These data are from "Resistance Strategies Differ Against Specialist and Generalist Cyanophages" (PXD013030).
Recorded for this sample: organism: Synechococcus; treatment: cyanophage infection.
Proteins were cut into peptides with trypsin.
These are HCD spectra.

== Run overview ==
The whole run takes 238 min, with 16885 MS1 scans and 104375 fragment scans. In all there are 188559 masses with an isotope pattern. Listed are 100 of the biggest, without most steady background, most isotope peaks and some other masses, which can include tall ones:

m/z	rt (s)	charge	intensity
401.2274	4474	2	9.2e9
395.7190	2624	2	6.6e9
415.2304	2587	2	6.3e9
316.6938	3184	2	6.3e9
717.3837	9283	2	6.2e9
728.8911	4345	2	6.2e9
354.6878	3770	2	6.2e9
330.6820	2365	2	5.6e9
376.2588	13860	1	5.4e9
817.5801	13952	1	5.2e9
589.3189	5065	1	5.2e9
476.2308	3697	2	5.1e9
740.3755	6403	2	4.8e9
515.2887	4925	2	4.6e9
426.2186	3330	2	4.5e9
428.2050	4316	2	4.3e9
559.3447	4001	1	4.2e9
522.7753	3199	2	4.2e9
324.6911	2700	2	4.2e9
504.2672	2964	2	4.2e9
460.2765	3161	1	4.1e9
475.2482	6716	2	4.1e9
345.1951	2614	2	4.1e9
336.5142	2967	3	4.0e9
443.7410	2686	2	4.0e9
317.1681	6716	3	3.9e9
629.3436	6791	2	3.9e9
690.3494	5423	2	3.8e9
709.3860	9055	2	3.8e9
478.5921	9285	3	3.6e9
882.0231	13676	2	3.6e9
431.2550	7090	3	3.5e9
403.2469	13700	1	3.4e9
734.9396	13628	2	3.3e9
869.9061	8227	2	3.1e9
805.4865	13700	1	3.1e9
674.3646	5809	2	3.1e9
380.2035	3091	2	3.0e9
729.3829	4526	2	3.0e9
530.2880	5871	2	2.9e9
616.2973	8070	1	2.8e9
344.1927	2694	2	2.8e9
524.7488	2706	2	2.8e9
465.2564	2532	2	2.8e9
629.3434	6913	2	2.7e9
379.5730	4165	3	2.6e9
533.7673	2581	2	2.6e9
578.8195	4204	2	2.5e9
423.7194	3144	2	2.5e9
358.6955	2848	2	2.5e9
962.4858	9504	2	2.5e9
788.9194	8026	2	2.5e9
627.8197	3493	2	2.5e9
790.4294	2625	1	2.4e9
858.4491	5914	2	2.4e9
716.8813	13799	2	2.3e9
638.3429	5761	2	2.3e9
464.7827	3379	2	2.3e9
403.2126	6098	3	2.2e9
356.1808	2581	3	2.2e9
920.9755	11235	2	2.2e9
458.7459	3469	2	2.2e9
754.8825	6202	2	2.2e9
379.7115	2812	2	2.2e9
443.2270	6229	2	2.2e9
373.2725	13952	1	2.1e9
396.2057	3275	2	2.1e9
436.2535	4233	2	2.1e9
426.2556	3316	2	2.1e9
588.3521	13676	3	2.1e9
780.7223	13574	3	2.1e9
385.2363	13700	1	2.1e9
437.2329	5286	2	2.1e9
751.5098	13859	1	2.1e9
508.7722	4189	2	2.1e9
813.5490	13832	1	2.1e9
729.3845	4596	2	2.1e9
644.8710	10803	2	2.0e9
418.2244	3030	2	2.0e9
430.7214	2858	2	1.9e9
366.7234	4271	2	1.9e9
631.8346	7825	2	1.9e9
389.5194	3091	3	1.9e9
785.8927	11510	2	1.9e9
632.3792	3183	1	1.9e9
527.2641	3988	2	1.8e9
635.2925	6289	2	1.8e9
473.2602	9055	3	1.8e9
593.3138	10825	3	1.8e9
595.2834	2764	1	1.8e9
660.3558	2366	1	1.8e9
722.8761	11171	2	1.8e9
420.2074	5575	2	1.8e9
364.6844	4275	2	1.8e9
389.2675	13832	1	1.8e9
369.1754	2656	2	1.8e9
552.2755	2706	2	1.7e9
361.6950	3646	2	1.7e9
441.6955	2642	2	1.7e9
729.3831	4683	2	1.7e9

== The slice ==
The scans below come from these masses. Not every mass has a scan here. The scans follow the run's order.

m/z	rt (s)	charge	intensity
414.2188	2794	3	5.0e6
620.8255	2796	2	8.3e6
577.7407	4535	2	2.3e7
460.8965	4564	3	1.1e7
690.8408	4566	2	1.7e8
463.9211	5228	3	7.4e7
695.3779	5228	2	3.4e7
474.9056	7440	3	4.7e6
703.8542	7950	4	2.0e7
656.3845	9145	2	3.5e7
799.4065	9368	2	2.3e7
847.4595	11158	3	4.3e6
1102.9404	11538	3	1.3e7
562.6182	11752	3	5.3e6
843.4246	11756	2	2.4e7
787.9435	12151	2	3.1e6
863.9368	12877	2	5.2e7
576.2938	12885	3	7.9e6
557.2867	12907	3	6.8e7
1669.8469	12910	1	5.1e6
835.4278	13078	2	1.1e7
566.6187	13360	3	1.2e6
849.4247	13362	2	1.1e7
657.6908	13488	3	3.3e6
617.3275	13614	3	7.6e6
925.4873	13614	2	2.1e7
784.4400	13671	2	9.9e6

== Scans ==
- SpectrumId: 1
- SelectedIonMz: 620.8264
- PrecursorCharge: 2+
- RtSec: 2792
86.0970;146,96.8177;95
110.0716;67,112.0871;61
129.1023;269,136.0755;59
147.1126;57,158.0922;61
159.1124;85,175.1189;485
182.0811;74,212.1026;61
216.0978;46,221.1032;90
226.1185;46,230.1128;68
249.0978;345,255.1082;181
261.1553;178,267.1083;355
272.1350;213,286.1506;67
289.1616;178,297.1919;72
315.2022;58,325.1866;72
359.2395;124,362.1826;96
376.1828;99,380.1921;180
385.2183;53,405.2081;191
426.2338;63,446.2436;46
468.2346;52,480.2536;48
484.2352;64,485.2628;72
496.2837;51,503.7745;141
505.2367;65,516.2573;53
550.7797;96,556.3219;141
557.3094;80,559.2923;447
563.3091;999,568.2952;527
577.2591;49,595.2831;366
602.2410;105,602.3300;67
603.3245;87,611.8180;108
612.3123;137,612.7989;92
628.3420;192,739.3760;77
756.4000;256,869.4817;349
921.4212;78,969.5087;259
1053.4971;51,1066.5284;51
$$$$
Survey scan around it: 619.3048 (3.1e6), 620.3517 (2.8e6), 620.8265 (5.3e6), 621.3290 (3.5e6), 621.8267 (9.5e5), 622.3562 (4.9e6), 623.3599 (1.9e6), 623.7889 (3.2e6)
Suggested sequence: DRPSSAPANAVR - high, 85%; or none of these - very low, 15%
Fragment annotation: imm. R-NH3 = 112.0871; y1-NH3 = 158.0922; y1 = 175.1189; b2-NH3 = 255.1082; b2 = 272.1350; b10++ = 484.2352; y10++ = 485.2628; y11++ = 563.3091; p-H2O++ = 611.8180; p-NH3++ = 612.3123; y10 = 969.5087; b11 = 1066.5284

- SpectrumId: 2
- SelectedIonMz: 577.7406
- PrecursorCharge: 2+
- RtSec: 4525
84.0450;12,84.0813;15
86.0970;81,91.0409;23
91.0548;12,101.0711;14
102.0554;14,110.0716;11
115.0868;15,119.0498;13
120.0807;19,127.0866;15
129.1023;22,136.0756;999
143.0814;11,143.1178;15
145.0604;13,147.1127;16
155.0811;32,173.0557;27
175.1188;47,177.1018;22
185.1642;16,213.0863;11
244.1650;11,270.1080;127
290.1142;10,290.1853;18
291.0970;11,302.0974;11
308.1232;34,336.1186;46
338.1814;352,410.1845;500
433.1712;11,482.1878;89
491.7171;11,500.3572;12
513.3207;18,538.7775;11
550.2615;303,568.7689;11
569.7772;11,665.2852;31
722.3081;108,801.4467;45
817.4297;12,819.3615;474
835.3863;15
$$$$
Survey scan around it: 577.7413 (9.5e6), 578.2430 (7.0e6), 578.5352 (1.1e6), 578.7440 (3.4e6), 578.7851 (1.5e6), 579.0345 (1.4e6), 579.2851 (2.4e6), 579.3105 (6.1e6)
Suggested sequence: DGYPGDPDYR - very high, 99%
Fragment annotation: internal PG-CO = 127.0866; imm. Y = 136.0756; a2 = 145.0604; internal PG = 155.0811; b2 = 173.0557; y1 = 175.1188; internal DP = 213.0863; internal PGD = 270.1080; a3 = 308.1232; b3 = 336.1186; y2 = 338.1814; y7++ = 410.1845; b4 = 433.1712; internal PGDPD = 482.1878; y8++ = 491.7171; y4 = 550.2615; y5 = 665.2852; y6 = 722.3081; y7 = 819.3615

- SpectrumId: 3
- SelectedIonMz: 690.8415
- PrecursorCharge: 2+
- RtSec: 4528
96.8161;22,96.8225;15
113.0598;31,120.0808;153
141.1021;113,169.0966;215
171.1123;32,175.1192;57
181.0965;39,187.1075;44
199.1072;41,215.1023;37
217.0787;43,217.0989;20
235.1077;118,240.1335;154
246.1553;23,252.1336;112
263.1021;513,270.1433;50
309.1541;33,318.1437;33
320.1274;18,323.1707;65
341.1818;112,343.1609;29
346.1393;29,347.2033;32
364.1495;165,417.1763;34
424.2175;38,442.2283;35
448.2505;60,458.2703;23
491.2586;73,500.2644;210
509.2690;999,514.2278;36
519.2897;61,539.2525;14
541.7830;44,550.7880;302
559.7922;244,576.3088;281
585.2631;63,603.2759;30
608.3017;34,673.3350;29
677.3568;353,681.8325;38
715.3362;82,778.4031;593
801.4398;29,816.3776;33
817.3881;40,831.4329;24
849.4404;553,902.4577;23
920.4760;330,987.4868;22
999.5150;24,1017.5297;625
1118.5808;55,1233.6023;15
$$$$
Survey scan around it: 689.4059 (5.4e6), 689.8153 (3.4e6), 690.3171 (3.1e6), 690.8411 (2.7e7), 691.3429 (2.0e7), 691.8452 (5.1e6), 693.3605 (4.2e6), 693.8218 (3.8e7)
Suggested sequence: FDTPAATTGATTAR - very high, 99%
Fragment annotation: imm. F = 120.0808; internal PA-CO = 141.1021; internal PA = 169.0966; internal TP-CO = 171.1123; y1 = 175.1192; internal TP-H2O = 181.0965; internal TP = 199.1072; a2 = 235.1077; internal PAA = 240.1335; y2 = 246.1553; internal TPA-H2O = 252.1336; b2 = 263.1021; internal TPA = 270.1433; internal TPAA = 341.1818; b3-H2O = 346.1393; y3 = 347.2033; b3 = 364.1495; internal PAATT = 442.2283; y4 = 448.2505; y11-H2O++ = 500.2644; y11++ = 509.2690; b5-H2O = 514.2278; y5 = 519.2897; y12-H2O++ = 550.7880; y12++ = 559.7922; y6 = 576.3088; b6-H2O = 585.2631; b6 = 603.2759; y13-H2O++ = 608.3017; y7 = 677.3568; p-H2O++ = 681.8325; y8 = 778.4031; y9-H2O = 831.4329; y9 = 849.4404; y10 = 920.4760; y11-H2O = 999.5150; y11 = 1017.5297; y12 = 1118.5808; y13 = 1233.6023

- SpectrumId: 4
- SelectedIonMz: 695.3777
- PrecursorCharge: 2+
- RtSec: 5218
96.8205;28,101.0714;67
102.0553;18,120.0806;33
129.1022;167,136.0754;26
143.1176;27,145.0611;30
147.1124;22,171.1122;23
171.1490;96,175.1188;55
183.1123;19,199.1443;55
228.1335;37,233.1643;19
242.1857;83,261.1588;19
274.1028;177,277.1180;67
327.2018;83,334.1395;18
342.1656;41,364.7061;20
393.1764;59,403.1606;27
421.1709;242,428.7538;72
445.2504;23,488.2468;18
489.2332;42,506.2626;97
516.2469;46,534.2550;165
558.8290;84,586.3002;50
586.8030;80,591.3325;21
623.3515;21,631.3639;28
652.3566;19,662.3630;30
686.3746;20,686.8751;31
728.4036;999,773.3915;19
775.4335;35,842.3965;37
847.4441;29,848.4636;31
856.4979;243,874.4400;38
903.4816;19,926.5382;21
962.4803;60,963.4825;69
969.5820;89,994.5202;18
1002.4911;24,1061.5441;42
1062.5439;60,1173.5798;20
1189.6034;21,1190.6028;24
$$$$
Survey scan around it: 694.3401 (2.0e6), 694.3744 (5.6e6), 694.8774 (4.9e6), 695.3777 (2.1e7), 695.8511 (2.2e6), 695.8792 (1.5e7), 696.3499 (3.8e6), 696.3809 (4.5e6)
Suggested sequence: SGEFLKPSVAAGAR - very high, 99%
Fragment annotation: imm. E = 102.0553; imm. F = 120.0806; internal VA-CO = 143.1176; b2 = 145.0611; internal VA = 171.1122; y1 = 175.1188; internal FL-CO = 233.1643; internal LK = 242.1857; internal FL = 261.1588; b3 = 274.1028; internal EF = 277.1180; internal GEF = 334.1395; y8++ = 364.7061; a4 = 393.1764; b4-H2O = 403.1606; b4 = 421.1709; y9++ = 428.7538; y5 = 445.2504; a5 = 506.2626; b5-H2O = 516.2469; b5 = 534.2550; y11++ = 558.8290; y12++ = 623.3515; p-H2O++ = 686.3746; p-H2O++ 13C = 686.8751; y8 = 728.4036; y9 = 856.4979; y10 = 969.5820
Probable second peptide in the scan: VVQVDGQATTELK, charge 2, m/z 694.38; its peaks: y1 = 147.1124; b2 = 199.1443; b3 = 327.2018; y5 = 591.3325; y9 = 962.4803; y10 = 1061.5441; y11 = 1189.6034

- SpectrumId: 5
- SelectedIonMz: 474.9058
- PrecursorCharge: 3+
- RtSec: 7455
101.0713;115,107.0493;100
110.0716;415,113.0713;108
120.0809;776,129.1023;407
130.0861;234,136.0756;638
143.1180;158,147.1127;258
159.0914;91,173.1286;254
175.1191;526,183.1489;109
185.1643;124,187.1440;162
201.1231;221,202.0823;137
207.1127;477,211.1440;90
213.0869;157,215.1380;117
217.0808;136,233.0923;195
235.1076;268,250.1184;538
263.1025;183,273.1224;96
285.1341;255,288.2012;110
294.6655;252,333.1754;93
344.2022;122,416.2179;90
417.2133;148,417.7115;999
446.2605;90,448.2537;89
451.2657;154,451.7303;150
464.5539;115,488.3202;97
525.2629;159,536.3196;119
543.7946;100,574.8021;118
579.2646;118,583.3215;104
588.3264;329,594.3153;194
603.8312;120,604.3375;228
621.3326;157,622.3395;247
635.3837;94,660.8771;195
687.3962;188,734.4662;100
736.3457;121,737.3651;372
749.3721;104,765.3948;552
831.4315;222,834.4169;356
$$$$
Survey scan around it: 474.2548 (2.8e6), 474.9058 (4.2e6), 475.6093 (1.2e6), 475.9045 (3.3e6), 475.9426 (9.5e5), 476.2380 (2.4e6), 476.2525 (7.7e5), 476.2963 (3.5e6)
Suggested sequence: NYSNITFHLADK - high, 90%
Fragment annotation: imm. H = 110.0716; imm. F = 120.0809; y1-H2O = 129.1023; y1-NH3 = 130.0861; imm. Y = 136.0756; y1 = 147.1127; a2 = 250.1184; y3 = 333.1754; y7++ = 416.2179; y4 = 446.2605; y5 = 583.3215; y7 = 831.4315

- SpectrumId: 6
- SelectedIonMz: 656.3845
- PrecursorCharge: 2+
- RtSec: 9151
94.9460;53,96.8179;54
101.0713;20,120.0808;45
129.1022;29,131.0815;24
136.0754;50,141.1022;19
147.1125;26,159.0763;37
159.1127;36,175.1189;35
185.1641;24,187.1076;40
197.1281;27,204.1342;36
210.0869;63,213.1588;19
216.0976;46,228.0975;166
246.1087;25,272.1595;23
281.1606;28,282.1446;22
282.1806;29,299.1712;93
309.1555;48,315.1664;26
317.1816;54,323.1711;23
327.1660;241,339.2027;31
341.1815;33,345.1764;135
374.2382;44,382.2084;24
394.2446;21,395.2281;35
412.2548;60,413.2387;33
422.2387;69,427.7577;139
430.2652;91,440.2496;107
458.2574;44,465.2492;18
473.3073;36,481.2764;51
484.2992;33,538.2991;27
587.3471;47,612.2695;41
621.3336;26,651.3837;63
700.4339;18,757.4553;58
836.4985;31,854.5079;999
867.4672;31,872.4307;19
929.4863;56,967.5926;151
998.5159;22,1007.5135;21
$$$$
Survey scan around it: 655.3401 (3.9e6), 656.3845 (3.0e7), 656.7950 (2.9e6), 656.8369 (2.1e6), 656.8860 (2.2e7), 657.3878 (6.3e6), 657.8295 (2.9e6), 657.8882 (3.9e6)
Suggested sequence: GTSVLPGINVGIGK - very high, 99%
Fragment annotation: y1-H2O = 129.1022; a2 = 131.0815; y1 = 147.1125; b2 = 159.0763; internal VL-CO = 185.1641; y2-NH3 = 187.1076; y2 = 204.1342; internal VL = 213.1588; b3-H2O = 228.0975; b3 = 246.1087; a4 = 317.1816; b4-H2O = 327.1660; b4 = 345.1764; y4 = 374.2382; internal PGIN = 382.2084; y9++ = 427.7577; a5 = 430.2652; b5-H2O = 440.2496; b5 = 458.2574; y5 = 473.3073; internal PGINV = 481.2764; y10++ = 484.2992; internal PGINVG = 538.2991; y6 = 587.3471; y7 = 700.4339; y8 = 757.4553; y9 = 854.5079; y10 = 967.5926

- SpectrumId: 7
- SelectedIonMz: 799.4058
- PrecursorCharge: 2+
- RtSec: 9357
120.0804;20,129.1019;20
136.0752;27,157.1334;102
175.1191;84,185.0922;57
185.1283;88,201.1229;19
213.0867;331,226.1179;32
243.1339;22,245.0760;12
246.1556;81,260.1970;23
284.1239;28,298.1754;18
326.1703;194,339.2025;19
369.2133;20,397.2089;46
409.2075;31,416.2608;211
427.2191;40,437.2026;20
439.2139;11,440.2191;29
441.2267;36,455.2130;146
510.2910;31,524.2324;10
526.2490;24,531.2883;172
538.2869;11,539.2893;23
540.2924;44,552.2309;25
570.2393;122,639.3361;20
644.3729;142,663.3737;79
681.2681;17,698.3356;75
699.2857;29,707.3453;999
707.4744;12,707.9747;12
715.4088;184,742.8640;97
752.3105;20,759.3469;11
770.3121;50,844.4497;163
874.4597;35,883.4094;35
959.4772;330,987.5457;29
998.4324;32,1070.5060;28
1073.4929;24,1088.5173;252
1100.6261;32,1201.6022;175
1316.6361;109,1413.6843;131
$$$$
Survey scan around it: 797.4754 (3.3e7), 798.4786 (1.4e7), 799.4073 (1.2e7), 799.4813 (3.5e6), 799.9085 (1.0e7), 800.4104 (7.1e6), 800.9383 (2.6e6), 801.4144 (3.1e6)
Suggested sequence: IAPDLEDEAIDGIAR - very high, 99%
Fragment annotation: a2 = 157.1334; y1 = 175.1191; internal PD-CO = 185.0922; b2 = 185.1283; internal PD = 213.0867; internal LE = 243.1339; internal ED = 245.0760; y2 = 246.1556; internal APD = 284.1239; internal PDL = 326.1703; a4 = 369.2133; b4 = 397.2089; y4 = 416.2608; internal PDLE = 455.2130; b5 = 510.2910; y5 = 531.2883; internal PDLED = 570.2393; b6 = 639.3361; y6 = 644.3729; y13-H2O++ = 698.3356; internal PDLEDE = 699.2857; y13++ = 707.3453; y7 = 715.4088; y14++ = 742.8640; y8 = 844.4497; b8 = 883.4094; y9 = 959.4772; y10-H2O = 1070.5060; y10 = 1088.5173; y11 = 1201.6022; y12 = 1316.6361; y13 = 1413.6843

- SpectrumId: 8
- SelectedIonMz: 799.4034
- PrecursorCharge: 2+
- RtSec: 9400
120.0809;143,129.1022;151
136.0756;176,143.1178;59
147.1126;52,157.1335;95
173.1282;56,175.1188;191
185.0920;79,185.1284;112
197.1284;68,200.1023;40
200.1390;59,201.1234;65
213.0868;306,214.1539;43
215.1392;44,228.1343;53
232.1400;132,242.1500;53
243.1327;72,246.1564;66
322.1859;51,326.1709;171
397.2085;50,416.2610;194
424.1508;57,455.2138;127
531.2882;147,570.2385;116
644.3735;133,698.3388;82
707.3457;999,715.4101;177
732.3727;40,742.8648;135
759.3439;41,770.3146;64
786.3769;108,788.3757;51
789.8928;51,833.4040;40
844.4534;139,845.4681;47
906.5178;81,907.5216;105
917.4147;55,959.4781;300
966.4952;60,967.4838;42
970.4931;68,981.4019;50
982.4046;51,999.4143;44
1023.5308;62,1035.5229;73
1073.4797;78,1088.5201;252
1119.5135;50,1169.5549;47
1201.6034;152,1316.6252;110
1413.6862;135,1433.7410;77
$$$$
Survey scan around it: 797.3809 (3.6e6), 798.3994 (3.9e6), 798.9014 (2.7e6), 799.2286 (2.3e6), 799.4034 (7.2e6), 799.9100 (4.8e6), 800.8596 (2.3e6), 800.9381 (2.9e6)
Same precursor as scan 7. The peaks in common include scan 7's y8, y9, y10, y11, y12, y13, y13++ and y14++.
Suggested sequence: IAPDLEDEAIDGIAR - very high, 99%
Fragment annotation: a2 = 157.1335; y1 = 175.1188; internal PD-CO = 185.0920; b2 = 185.1284; internal PD = 213.0868; internal LE-CO = 215.1392; internal GIA = 242.1500; internal LE = 243.1327; y2 = 246.1564; internal PDL = 326.1709; b4 = 397.2085; y4 = 416.2610; internal PDLE = 455.2138; y5 = 531.2882; internal PDLED = 570.2385; y6 = 644.3735; y13-H2O++ = 698.3388; y13++ = 707.3457; y7 = 715.4101; y14++ = 742.8648; y8 = 844.4534; y9 = 959.4781; y10 = 1088.5201; y11 = 1201.6034; y12 = 1316.6252; y13 = 1413.6862

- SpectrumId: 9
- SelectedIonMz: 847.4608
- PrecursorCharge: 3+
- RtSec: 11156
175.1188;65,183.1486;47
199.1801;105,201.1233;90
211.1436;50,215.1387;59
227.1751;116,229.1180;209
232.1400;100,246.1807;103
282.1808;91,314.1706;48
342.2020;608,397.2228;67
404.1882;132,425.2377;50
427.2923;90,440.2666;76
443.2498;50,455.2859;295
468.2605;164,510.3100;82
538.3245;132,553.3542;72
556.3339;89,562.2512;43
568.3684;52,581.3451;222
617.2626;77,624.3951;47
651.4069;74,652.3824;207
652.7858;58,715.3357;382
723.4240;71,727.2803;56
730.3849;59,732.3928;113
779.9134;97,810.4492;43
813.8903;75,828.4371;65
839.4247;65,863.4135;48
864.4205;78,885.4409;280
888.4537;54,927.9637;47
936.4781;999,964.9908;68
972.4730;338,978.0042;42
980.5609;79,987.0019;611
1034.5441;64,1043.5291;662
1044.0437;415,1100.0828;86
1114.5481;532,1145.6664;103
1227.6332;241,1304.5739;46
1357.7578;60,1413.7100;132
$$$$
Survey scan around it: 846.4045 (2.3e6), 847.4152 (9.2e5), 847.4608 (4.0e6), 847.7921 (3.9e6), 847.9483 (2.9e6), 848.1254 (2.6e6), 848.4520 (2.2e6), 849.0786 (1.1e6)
Suggested sequence: IDLLLTPTDSNPDQRPIYLEVK - high, 90%
Fragment annotation: internal PI-CO = 183.1486; internal LL-CO = 199.1801; a2 = 201.1233; internal PI = 211.1436; internal LT = 215.1387; internal LL = 227.1751; b2 = 229.1180; y2 = 246.1807; b3 = 342.2020; a4 = 427.2923; b4 = 455.2859; b5 = 568.3684; b6-H2O = 651.4069; y13++ = 779.9134; y16-NH3++ = 927.9637; y16++ = 936.4781; y17-H2O++ = 978.0042; y17++ = 987.0019; y18-H2O++ = 1034.5441; y19++ = 1100.0828; y9 = 1145.6664; y11 = 1357.7578
Probable second peptide in the scan: APIWLAASGLPVDGDGR, charge 2, m/z 847.95; its peaks: y1 = 175.1188; y2 = 232.1400; b3 = 282.1808; y4 = 404.1882; b4 = 468.2605; b5 = 581.3451; b6 = 652.3824; y7 = 715.3357; b8 = 810.4492; y9 = 885.4409; y10 = 972.4730; b10 = 980.5609; y12 = 1114.5481; y13 = 1227.6332; y14 = 1413.7100

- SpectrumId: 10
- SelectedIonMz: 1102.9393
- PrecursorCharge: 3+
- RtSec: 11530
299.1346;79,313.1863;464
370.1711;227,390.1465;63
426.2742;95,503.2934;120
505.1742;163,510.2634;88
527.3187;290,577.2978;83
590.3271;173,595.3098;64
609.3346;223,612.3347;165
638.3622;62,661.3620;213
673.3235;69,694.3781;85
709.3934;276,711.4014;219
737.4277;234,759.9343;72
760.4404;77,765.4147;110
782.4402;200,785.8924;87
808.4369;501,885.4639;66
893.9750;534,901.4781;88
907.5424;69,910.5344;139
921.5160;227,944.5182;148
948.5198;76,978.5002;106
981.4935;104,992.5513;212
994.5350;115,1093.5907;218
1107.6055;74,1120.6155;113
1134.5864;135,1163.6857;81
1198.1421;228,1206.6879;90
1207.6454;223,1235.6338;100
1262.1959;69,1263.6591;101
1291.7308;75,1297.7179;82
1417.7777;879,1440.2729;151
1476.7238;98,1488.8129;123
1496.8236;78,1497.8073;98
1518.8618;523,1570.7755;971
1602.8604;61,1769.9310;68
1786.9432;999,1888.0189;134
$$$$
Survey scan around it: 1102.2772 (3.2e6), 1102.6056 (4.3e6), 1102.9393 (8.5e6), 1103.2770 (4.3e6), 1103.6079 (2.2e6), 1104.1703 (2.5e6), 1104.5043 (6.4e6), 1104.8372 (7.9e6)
Suggested sequence: no reliable match

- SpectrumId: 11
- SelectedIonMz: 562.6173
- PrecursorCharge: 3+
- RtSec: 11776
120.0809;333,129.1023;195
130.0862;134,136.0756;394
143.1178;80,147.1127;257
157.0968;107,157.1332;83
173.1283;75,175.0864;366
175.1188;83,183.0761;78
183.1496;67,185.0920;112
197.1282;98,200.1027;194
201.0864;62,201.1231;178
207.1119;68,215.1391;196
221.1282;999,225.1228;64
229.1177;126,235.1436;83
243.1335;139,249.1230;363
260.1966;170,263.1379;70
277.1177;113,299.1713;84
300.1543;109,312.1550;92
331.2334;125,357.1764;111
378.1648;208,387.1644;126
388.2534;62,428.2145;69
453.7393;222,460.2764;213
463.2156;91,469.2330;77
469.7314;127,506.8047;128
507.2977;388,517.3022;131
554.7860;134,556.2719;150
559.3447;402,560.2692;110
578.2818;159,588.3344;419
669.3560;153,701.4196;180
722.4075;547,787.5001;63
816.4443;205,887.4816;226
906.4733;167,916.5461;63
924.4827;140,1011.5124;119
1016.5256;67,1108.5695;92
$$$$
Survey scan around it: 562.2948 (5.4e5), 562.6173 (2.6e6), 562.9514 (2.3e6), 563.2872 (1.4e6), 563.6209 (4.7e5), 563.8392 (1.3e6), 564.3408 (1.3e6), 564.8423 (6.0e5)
Suggested sequence: TFELSPSW[Oxidation]YVEALK - high, 90%
Fragment annotation: imm. F = 120.0809; y1-H2O = 129.1023; y1-NH3 = 130.0862; imm. Y = 136.0756; y1 = 147.1127; internal SP-CO = 157.0968; internal LS-CO = 173.1283; internal EA-H2O = 183.0761; internal SP = 185.0920; internal EA = 201.0864; internal LS = 201.1231; internal EL-CO = 215.1391; a2 = 221.1282; internal EL-H2O = 225.1228; internal VE = 229.1177; internal YV-CO = 235.1436; internal EL = 243.1335; b2 = 249.1230; y2 = 260.1966; internal YV = 263.1379; internal FE = 277.1177; internal VEA = 300.1543; y3 = 331.2334; b3 = 378.1648; internal PSW[Oxidation] = 387.1644; y7-H2O++ = 453.7393; y4 = 460.2764; internal YVEA = 463.2156; y9++ = 554.7860; y5 = 559.3447; b5-H2O = 560.2692; b5 = 578.2818; y6 = 722.4075; y7-H2O = 906.4733; y7 = 924.4827; y8 = 1011.5124; y9 = 1108.5695

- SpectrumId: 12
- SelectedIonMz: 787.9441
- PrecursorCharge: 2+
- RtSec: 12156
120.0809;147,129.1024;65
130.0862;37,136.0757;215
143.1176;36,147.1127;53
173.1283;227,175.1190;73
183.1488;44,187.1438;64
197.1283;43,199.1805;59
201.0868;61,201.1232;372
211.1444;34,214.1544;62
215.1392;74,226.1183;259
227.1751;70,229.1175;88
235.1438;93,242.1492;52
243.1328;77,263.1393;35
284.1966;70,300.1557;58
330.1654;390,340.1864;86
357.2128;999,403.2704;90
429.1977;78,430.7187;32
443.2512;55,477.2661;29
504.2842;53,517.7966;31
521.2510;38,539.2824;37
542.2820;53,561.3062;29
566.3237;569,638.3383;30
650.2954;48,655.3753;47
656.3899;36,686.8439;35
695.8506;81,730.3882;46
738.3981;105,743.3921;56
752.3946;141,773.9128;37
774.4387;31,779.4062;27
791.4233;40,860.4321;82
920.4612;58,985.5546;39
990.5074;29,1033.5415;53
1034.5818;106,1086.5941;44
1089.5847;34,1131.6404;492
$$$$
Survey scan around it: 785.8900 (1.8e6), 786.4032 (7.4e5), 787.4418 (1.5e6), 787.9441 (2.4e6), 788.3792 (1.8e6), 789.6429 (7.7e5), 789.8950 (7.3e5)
Suggested sequence: SLELPPFTLVGATTK as its M+1 isotope - moderate, 65%; or none of these - very low, 35%
Fragment annotation: imm. F = 120.0809; y1-H2O = 129.1024; y1-NH3 = 130.0862; y1 = 147.1127; a2 = 173.1283; b2 = 201.1232; b3 = 330.1654; internal ELP = 340.1864; b4 = 443.2512; y5 = 477.2661; y10++ = 517.7966; y11++ = 566.3237; y10 = 1034.5818; y11 = 1131.6404

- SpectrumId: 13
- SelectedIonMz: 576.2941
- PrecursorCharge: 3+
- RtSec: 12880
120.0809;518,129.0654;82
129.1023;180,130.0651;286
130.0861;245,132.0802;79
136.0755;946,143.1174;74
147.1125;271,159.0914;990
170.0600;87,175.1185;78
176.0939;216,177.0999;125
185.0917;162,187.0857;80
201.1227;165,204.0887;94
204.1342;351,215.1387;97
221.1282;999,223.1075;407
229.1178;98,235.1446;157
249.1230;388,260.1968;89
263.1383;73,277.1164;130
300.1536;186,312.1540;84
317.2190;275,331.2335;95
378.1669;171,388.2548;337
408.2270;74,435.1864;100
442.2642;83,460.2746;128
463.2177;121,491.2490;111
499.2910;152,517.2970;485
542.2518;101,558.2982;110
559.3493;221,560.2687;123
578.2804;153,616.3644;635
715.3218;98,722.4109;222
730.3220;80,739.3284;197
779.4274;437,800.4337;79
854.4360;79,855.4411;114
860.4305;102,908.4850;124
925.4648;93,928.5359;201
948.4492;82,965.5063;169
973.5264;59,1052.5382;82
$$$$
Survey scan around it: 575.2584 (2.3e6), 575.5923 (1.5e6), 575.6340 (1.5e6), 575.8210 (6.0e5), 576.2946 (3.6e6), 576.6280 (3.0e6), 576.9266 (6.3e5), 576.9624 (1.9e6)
Compared with scan 11, the neutral mass is about 41.03 Da heavier. Recurring here: that scan's b2, b3, b5, y1, y2 and y3. Shifted by that mass: that scan's y7 to 965.5063, y8 to 1052.5382.
Suggested sequence: TFELSPSWYVE[Carbamidomethyl]ALK - moderate, 65%; or none of these - very low, 35%
Fragment annotation: imm. F = 120.0809; y1-H2O = 129.1023; y1-NH3 = 130.0861; imm. Y = 136.0755; y1 = 147.1125; imm. W = 159.0914; internal SP = 185.0917; internal LS = 201.1227; a2 = 221.1282; internal YV-CO = 235.1446; b2 = 249.1230; y2 = 260.1968; internal YV = 263.1383; internal FE = 277.1164; y3 = 331.2335; b3 = 378.1669; b4 = 491.2490; y4-H2O = 499.2910; y4 = 517.2970; b5-H2O = 560.2687; b5 = 578.2804; y5 = 616.3644; y6 = 779.4274; b8 = 948.4492; y7 = 965.5063; y8 = 1052.5382

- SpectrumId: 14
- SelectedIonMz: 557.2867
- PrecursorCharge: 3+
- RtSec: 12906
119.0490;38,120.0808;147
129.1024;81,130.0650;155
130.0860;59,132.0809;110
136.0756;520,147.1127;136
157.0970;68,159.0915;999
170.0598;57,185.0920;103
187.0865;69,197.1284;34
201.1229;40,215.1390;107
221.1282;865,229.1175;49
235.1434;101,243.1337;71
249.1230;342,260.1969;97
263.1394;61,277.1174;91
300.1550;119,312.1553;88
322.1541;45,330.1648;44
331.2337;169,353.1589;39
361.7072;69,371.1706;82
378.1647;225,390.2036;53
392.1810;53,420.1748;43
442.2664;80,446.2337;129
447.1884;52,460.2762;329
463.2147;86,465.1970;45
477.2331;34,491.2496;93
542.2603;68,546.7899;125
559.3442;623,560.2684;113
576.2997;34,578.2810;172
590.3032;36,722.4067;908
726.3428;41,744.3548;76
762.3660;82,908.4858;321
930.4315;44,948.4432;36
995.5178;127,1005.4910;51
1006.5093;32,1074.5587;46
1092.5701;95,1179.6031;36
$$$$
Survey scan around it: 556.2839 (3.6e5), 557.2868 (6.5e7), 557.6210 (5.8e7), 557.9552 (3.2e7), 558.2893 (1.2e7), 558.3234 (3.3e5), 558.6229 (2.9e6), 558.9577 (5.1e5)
Against scan 11, this peptide measures about 15.99 Da lighter. The peaks in common include that scan's b3, b5, y1, y2, y3, y4, y5 and y6. Shifted by that mass, divided by the ion's charge: that scan's y7 to 908.4858, y8 to 995.5178, y9 to 1092.5701, y9++ to 546.7899.
Suggested sequence: TFELSPSWYVEALK - very high, 99%
Fragment annotation: imm. F = 120.0808; y1-H2O = 129.1024; y1-NH3 = 130.0860; imm. Y = 136.0756; y1 = 147.1127; internal SP-CO = 157.0970; imm. W = 159.0915; internal SP = 185.0920; internal LS = 201.1229; internal EL-CO = 215.1390; a2 = 221.1282; internal VE = 229.1175; internal YV-CO = 235.1434; internal EL = 243.1337; b2 = 249.1230; y2 = 260.1969; internal YV = 263.1394; internal FE = 277.1174; internal VEA = 300.1550; internal ELS-H2O = 312.1553; internal ELS = 330.1648; y3 = 331.2337; internal PSW-H2O = 353.1589; y6++ = 361.7072; internal PSW = 371.1706; b3 = 378.1647; internal FEL = 390.2036; internal YVE = 392.1810; y4-H2O = 442.2664; y7-NH3++ = 446.2337; y4 = 460.2762; internal YVEA = 463.2147; internal FELS = 477.2331; b4 = 491.2496; y9++ = 546.7899; y5 = 559.3442; b5-H2O = 560.2684; b5 = 578.2810; y10++ = 590.3032; y6 = 722.4067; b7-H2O = 744.3548; b7 = 762.3660; y7 = 908.4858; b8-H2O = 930.4315; b8 = 948.4432; y8 = 995.5178; y9-H2O = 1074.5587; y9 = 1092.5701; y10 = 1179.6031

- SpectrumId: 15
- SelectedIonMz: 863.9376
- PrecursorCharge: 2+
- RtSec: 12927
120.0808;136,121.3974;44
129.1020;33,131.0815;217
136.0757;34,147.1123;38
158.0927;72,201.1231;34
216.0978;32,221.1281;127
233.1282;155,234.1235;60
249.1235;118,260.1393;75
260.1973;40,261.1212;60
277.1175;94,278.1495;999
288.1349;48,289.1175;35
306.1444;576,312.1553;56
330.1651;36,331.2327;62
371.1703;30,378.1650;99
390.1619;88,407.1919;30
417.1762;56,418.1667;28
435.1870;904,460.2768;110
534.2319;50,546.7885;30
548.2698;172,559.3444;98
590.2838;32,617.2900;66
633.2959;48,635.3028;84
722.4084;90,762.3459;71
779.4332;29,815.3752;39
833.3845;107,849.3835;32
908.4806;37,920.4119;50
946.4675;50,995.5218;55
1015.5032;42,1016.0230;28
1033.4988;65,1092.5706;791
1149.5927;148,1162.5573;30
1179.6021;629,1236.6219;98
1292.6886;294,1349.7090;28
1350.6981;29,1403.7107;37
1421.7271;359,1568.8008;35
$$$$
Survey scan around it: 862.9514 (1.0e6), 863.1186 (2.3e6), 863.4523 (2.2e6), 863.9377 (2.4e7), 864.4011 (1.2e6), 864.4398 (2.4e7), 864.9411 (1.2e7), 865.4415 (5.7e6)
Relative to scan 14, this peptide measures about 57.02 Da heavier. The peaks in common include scan 14's y4, y5, y6, y7, y8, y9, y9++ and y10. Shifted by that mass: scan 14's b2 to 306.1444, b3 to 435.1870, b4 to 548.2698, b5 to 635.3028.
Suggested sequence: [Carbamidomethyl]-TFELSPSWYVEALK - low, 60%; or none of these - low, 40%
Fragment annotation: imm. F = 120.0808; y1-H2O = 129.1020; a1 = 131.0815; imm. Y = 136.0757; y1 = 147.1123; internal LS = 201.1231; internal FE-CO = 249.1235; y2 = 260.1973; internal FE = 277.1175; a2 = 278.1495; b2-H2O = 288.1349; b2 = 306.1444; internal ELS-H2O = 312.1553; internal ELS = 330.1651; y3 = 331.2327; internal PSW = 371.1703; a3 = 407.1919; b3-H2O = 417.1762; b3 = 435.1870; y4 = 460.2768; internal PSWY = 534.2319; y9++ = 546.7885; b4 = 548.2698; y5 = 559.3444; b5-H2O = 617.2900; b5 = 635.3028; y6 = 722.4084; internal PSWYVE = 762.3459; y7 = 908.4806; y8 = 995.5218; y9 = 1092.5706; y10 = 1179.6021; y11 = 1292.6886; y12-H2O = 1403.7107; y12 = 1421.7271; y13 = 1568.8008

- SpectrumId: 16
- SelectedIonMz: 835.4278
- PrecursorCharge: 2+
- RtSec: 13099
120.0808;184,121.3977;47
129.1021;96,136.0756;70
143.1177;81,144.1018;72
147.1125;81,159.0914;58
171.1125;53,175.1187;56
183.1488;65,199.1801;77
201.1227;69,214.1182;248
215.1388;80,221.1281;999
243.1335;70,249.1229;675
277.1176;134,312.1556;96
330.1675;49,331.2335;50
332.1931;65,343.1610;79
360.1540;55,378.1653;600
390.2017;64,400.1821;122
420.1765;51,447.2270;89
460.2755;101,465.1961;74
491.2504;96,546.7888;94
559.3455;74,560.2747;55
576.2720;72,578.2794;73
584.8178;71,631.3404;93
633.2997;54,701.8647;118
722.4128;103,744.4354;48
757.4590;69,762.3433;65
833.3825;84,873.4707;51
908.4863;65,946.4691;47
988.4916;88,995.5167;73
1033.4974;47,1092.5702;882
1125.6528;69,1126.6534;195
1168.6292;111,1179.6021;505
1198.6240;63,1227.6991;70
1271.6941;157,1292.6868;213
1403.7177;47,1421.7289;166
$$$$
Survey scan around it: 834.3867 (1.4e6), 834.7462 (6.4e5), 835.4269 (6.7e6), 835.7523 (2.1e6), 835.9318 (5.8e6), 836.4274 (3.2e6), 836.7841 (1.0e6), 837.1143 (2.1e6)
The same neutral mass as scan 14, at another charge, but 3 min later. Recurring here: scan 14's y4, y5, y6, y7, y8, y9, y9++ and y10.
Suggested sequence: TFELSPSWYVEALK - very high, 99%
Fragment annotation: imm. F = 120.0808; y1-H2O = 129.1021; imm. Y = 136.0756; y1 = 147.1125; imm. W = 159.0914; internal LS = 201.1227; internal EL-CO = 215.1388; a2 = 221.1281; internal EL = 243.1335; b2 = 249.1229; internal FE = 277.1176; internal ELS-H2O = 312.1556; internal ELS = 330.1675; y3 = 331.2335; b3-H2O = 360.1540; b3 = 378.1653; internal FEL = 390.2017; y4 = 460.2755; b4 = 491.2504; y9++ = 546.7888; y5 = 559.3455; b5-H2O = 560.2747; b5 = 578.2794; internal PSWYV = 633.2997; y6 = 722.4128; internal PSWYVE = 762.3433; y7 = 908.4863; y8 = 995.5167; y9 = 1092.5702; y10 = 1179.6021; y11 = 1292.6868; y12-H2O = 1403.7177; y12 = 1421.7289

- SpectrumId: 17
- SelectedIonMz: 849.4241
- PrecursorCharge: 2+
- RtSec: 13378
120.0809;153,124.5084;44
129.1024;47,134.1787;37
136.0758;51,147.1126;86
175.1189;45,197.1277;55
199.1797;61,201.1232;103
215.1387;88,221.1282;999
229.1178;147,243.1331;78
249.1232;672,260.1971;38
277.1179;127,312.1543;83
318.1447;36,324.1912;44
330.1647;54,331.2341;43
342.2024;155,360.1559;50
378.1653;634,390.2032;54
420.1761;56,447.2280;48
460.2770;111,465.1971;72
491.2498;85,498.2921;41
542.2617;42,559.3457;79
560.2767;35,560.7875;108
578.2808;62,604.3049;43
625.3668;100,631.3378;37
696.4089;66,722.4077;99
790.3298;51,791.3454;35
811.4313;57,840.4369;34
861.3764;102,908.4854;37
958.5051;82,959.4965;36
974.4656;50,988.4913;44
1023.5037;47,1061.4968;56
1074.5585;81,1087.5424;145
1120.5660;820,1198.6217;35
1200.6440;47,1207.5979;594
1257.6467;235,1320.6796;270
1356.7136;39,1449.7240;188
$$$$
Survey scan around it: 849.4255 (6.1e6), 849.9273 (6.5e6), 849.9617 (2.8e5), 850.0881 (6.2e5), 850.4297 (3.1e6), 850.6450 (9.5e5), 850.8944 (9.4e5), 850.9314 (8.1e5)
Against scan 16, this peptide measures about 27.99 Da heavier. The peaks in common include that scan's b4, b5, y1, y3, y4, y5, y6 and y7. Moved by the same mass, divided by the ion's charge: that scan's y9 to 1120.5660, y9++ to 560.7875, y10 to 1207.5979, y11 to 1320.6796, y12 to 1449.7240.
Suggested sequence: TFELSPS[Formyl]WYVEALK - high, 90%
Fragment annotation: imm. F = 120.0809; y1-H2O = 129.1024; imm. Y = 136.0758; y1 = 147.1126; internal LS = 201.1232; internal EL-CO = 215.1387; a2 = 221.1282; internal VE = 229.1178; internal EL = 243.1331; b2 = 249.1232; y2 = 260.1971; internal FE = 277.1179; internal ELS-H2O = 312.1543; internal ELS = 330.1647; y3 = 331.2341; b3-H2O = 360.1559; b3 = 378.1653; internal FEL = 390.2032; y4 = 460.2770; b4 = 491.2498; y5 = 559.3457; b5-H2O = 560.2767; y9++ = 560.7875; b5 = 578.2808; y10++ = 604.3049; y6 = 722.4077; y7 = 908.4854; y9 = 1120.5660; y10 = 1207.5979; y11 = 1320.6796; y12 = 1449.7240

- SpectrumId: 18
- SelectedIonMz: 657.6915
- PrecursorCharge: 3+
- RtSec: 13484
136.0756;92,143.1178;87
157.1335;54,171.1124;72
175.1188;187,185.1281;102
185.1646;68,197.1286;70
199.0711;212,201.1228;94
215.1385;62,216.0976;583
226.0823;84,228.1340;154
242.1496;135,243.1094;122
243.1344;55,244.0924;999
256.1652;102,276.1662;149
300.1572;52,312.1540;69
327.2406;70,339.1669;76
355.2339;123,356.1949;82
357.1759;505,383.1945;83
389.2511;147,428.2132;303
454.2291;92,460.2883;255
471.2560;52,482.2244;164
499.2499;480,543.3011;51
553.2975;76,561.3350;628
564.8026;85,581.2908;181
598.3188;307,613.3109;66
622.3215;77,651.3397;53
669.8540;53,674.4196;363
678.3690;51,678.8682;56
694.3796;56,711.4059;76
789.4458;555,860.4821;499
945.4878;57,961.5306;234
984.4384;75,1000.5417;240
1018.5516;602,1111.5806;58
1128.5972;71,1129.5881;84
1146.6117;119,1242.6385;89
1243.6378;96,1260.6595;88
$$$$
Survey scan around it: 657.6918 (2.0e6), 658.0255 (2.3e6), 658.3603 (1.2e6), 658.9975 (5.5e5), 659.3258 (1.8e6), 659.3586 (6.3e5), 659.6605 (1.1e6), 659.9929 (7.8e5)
Suggested sequence: [Carbamidomethyl]-GELAAVLNQGTADITALTR - low, 60%; or GE[Carbamidomethyl]LAAVLNQGTADITALTR - very low, 15%; or none of these - very low, 25%
Fragment annotation (first sequence): internal AV-CO = 143.1178; internal LA-CO = 157.1335; internal AV = 171.1124; y1 = 175.1188; internal LA = 185.1281; internal IT-H2O = 197.1286; internal IT = 215.1385; a2 = 216.0976; b2-H2O = 226.0823; internal LN = 228.1340; internal AAV = 242.1496; internal NQ = 243.1094; internal EL = 243.1344; b2 = 244.0924; internal LAA = 256.1652; y2 = 276.1662; internal ADI = 300.1572; b3-H2O = 339.1669; internal LAAV = 355.2339; internal LNQ = 356.1949; b3 = 357.1759; y3 = 389.2511; b4 = 428.2132; y4 = 460.2883; a5 = 471.2560; b5 = 499.2499; y5 = 561.3350; y11-H2O++ = 564.8026; b6 = 598.3188; y12-NH3++ = 622.3215; y6 = 674.4196; y13-H2O++ = 678.3690; y13-H2O++ 13C = 678.8682; b7 = 711.4059; y7 = 789.4458; y8 = 860.4821; y9 = 961.5306; y10-H2O = 1000.5417; y10 = 1018.5516; b11 = 1111.5806; y11-H2O = 1128.5972; y11-NH3 = 1129.5881; y11 = 1146.6117; y12-H2O = 1242.6385; y12-NH3 = 1243.6378; y12 = 1260.6595

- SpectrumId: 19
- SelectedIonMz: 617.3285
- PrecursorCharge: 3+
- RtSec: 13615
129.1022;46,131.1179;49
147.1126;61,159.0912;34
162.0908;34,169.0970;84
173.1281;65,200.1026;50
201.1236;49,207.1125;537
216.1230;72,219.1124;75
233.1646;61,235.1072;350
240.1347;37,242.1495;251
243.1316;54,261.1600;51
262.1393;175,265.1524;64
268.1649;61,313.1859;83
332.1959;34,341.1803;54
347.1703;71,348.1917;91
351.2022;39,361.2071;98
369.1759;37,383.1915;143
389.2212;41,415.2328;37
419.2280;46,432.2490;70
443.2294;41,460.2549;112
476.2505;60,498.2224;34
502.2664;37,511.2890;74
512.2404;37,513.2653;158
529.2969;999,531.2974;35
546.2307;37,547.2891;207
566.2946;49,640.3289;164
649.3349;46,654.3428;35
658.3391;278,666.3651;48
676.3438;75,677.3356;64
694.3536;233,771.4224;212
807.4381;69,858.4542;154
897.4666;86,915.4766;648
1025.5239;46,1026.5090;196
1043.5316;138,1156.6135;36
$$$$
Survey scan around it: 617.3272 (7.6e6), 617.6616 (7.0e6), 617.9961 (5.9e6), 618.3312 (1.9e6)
Suggested sequence: SFLQAFIQGSLEPAVDK - very high, 99%
Fragment annotation: y1-H2O = 129.1022; y1 = 147.1126; internal PA = 169.0970; internal SL-CO = 173.1281; internal QA = 200.1026; internal SL = 201.1236; a2 = 207.1125; internal AF = 219.1124; internal FL-CO = 233.1646; b2 = 235.1072; internal LQ = 242.1495; internal LE = 243.1316; internal FL = 261.1600; y2 = 262.1393; y5++ = 265.1524; internal PAV = 268.1649; internal LQA = 313.1859; internal AFI = 332.1959; internal QAF = 347.1703; b3 = 348.1917; y3 = 361.2071; internal PAVD = 383.1915; y4 = 432.2490; internal FLQA = 460.2549; b4 = 476.2505; y5-H2O = 511.2890; y10-H2O++ = 513.2653; y5 = 529.2969; b5 = 547.2891; y6-H2O = 640.3289; y6 = 658.3391; b6-H2O = 676.3438; b6 = 694.3536; y7 = 771.4224; b7 = 807.4381; y8 = 858.4542; y9-H2O = 897.4666; y9 = 915.4766; y10-H2O = 1025.5239; y10-NH3 = 1026.5090; y10 = 1043.5316; y11 = 1156.6135

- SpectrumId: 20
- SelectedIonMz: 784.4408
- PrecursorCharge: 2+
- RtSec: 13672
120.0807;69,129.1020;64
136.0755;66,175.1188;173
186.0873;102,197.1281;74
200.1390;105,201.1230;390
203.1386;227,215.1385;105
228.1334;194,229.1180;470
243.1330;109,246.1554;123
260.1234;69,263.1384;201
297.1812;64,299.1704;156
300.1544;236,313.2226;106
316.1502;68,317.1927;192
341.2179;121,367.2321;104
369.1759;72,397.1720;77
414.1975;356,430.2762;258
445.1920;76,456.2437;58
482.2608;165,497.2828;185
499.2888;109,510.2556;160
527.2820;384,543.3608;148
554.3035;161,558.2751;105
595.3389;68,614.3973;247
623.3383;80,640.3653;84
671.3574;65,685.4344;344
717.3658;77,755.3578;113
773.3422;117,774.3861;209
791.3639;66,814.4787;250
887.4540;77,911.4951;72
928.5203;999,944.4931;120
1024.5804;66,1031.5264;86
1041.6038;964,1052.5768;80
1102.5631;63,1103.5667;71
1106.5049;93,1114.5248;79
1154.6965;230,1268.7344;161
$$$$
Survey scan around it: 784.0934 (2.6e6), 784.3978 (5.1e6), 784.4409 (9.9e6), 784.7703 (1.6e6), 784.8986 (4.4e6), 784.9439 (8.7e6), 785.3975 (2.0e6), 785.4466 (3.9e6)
Suggested sequence: DLANLLNEAAILAAR - very high, 99%
Fragment annotation: y1 = 175.1188; internal AN = 186.0873; internal NL-CO = 200.1390; a2 = 201.1230; internal NL = 228.1334; b2 = 229.1180; y2 = 246.1554; internal LAN = 299.1704; b3 = 300.1544; y3 = 317.1927; internal NLL = 341.2179; b4-NH3 = 397.1720; b4 = 414.1975; y4 = 430.2762; a5 = 499.2888; b5-NH3 = 510.2556; b5 = 527.2820; y5 = 543.3608; y6 = 614.3973; b6-NH3 = 623.3383; b6 = 640.3653; y7 = 685.4344; y8 = 814.4787; y9-NH3 = 911.4951; y9 = 928.5203; y10-NH3 = 1024.5804; y10 = 1041.6038; y11 = 1154.6965; y12 = 1268.7344

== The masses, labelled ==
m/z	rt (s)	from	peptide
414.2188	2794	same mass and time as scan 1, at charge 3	DRPSSAPANAVR
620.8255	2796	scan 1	DRPSSAPANAVR
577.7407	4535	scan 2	DGYPGDPDYR
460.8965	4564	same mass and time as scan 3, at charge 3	FDTPAATTGATTAR
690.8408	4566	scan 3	FDTPAATTGATTAR
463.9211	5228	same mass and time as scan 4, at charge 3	SGEFLKPSVAAGAR
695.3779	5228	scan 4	SGEFLKPSVAAGAR
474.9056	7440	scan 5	NYSNITFHLADK
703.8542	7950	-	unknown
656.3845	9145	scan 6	GTSVLPGINVGIGK
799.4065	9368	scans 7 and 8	IAPDLEDEAIDGIAR
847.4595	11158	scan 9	IDLLLTPTDSNPDQRPIYLEVK
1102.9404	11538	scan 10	unknown
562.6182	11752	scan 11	TFELSPSW[Oxidation]YVEALK
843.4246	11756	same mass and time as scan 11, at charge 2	TFELSPSW[Oxidation]YVEALK
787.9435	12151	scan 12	SLELPPFTLVGATTK as its M+1 isotope (uncertain)
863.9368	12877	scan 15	[Carbamidomethyl]-TFELSPSWYVEALK (uncertain)
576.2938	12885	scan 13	TFELSPSWYVE[Carbamidomethyl]ALK (uncertain)
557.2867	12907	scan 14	TFELSPSWYVEALK
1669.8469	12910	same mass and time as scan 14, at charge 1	TFELSPSWYVEALK
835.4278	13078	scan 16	TFELSPSWYVEALK
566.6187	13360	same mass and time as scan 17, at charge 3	TFELSPS[Formyl]WYVEALK
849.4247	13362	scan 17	TFELSPS[Formyl]WYVEALK
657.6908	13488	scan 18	[Carbamidomethyl]-GELAAVLNQGTADITALTR (uncertain)
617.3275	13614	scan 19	SFLQAFIQGSLEPAVDK
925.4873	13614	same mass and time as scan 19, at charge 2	SFLQAFIQGSLEPAVDK
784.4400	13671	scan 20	DLANLLNEAAILAAR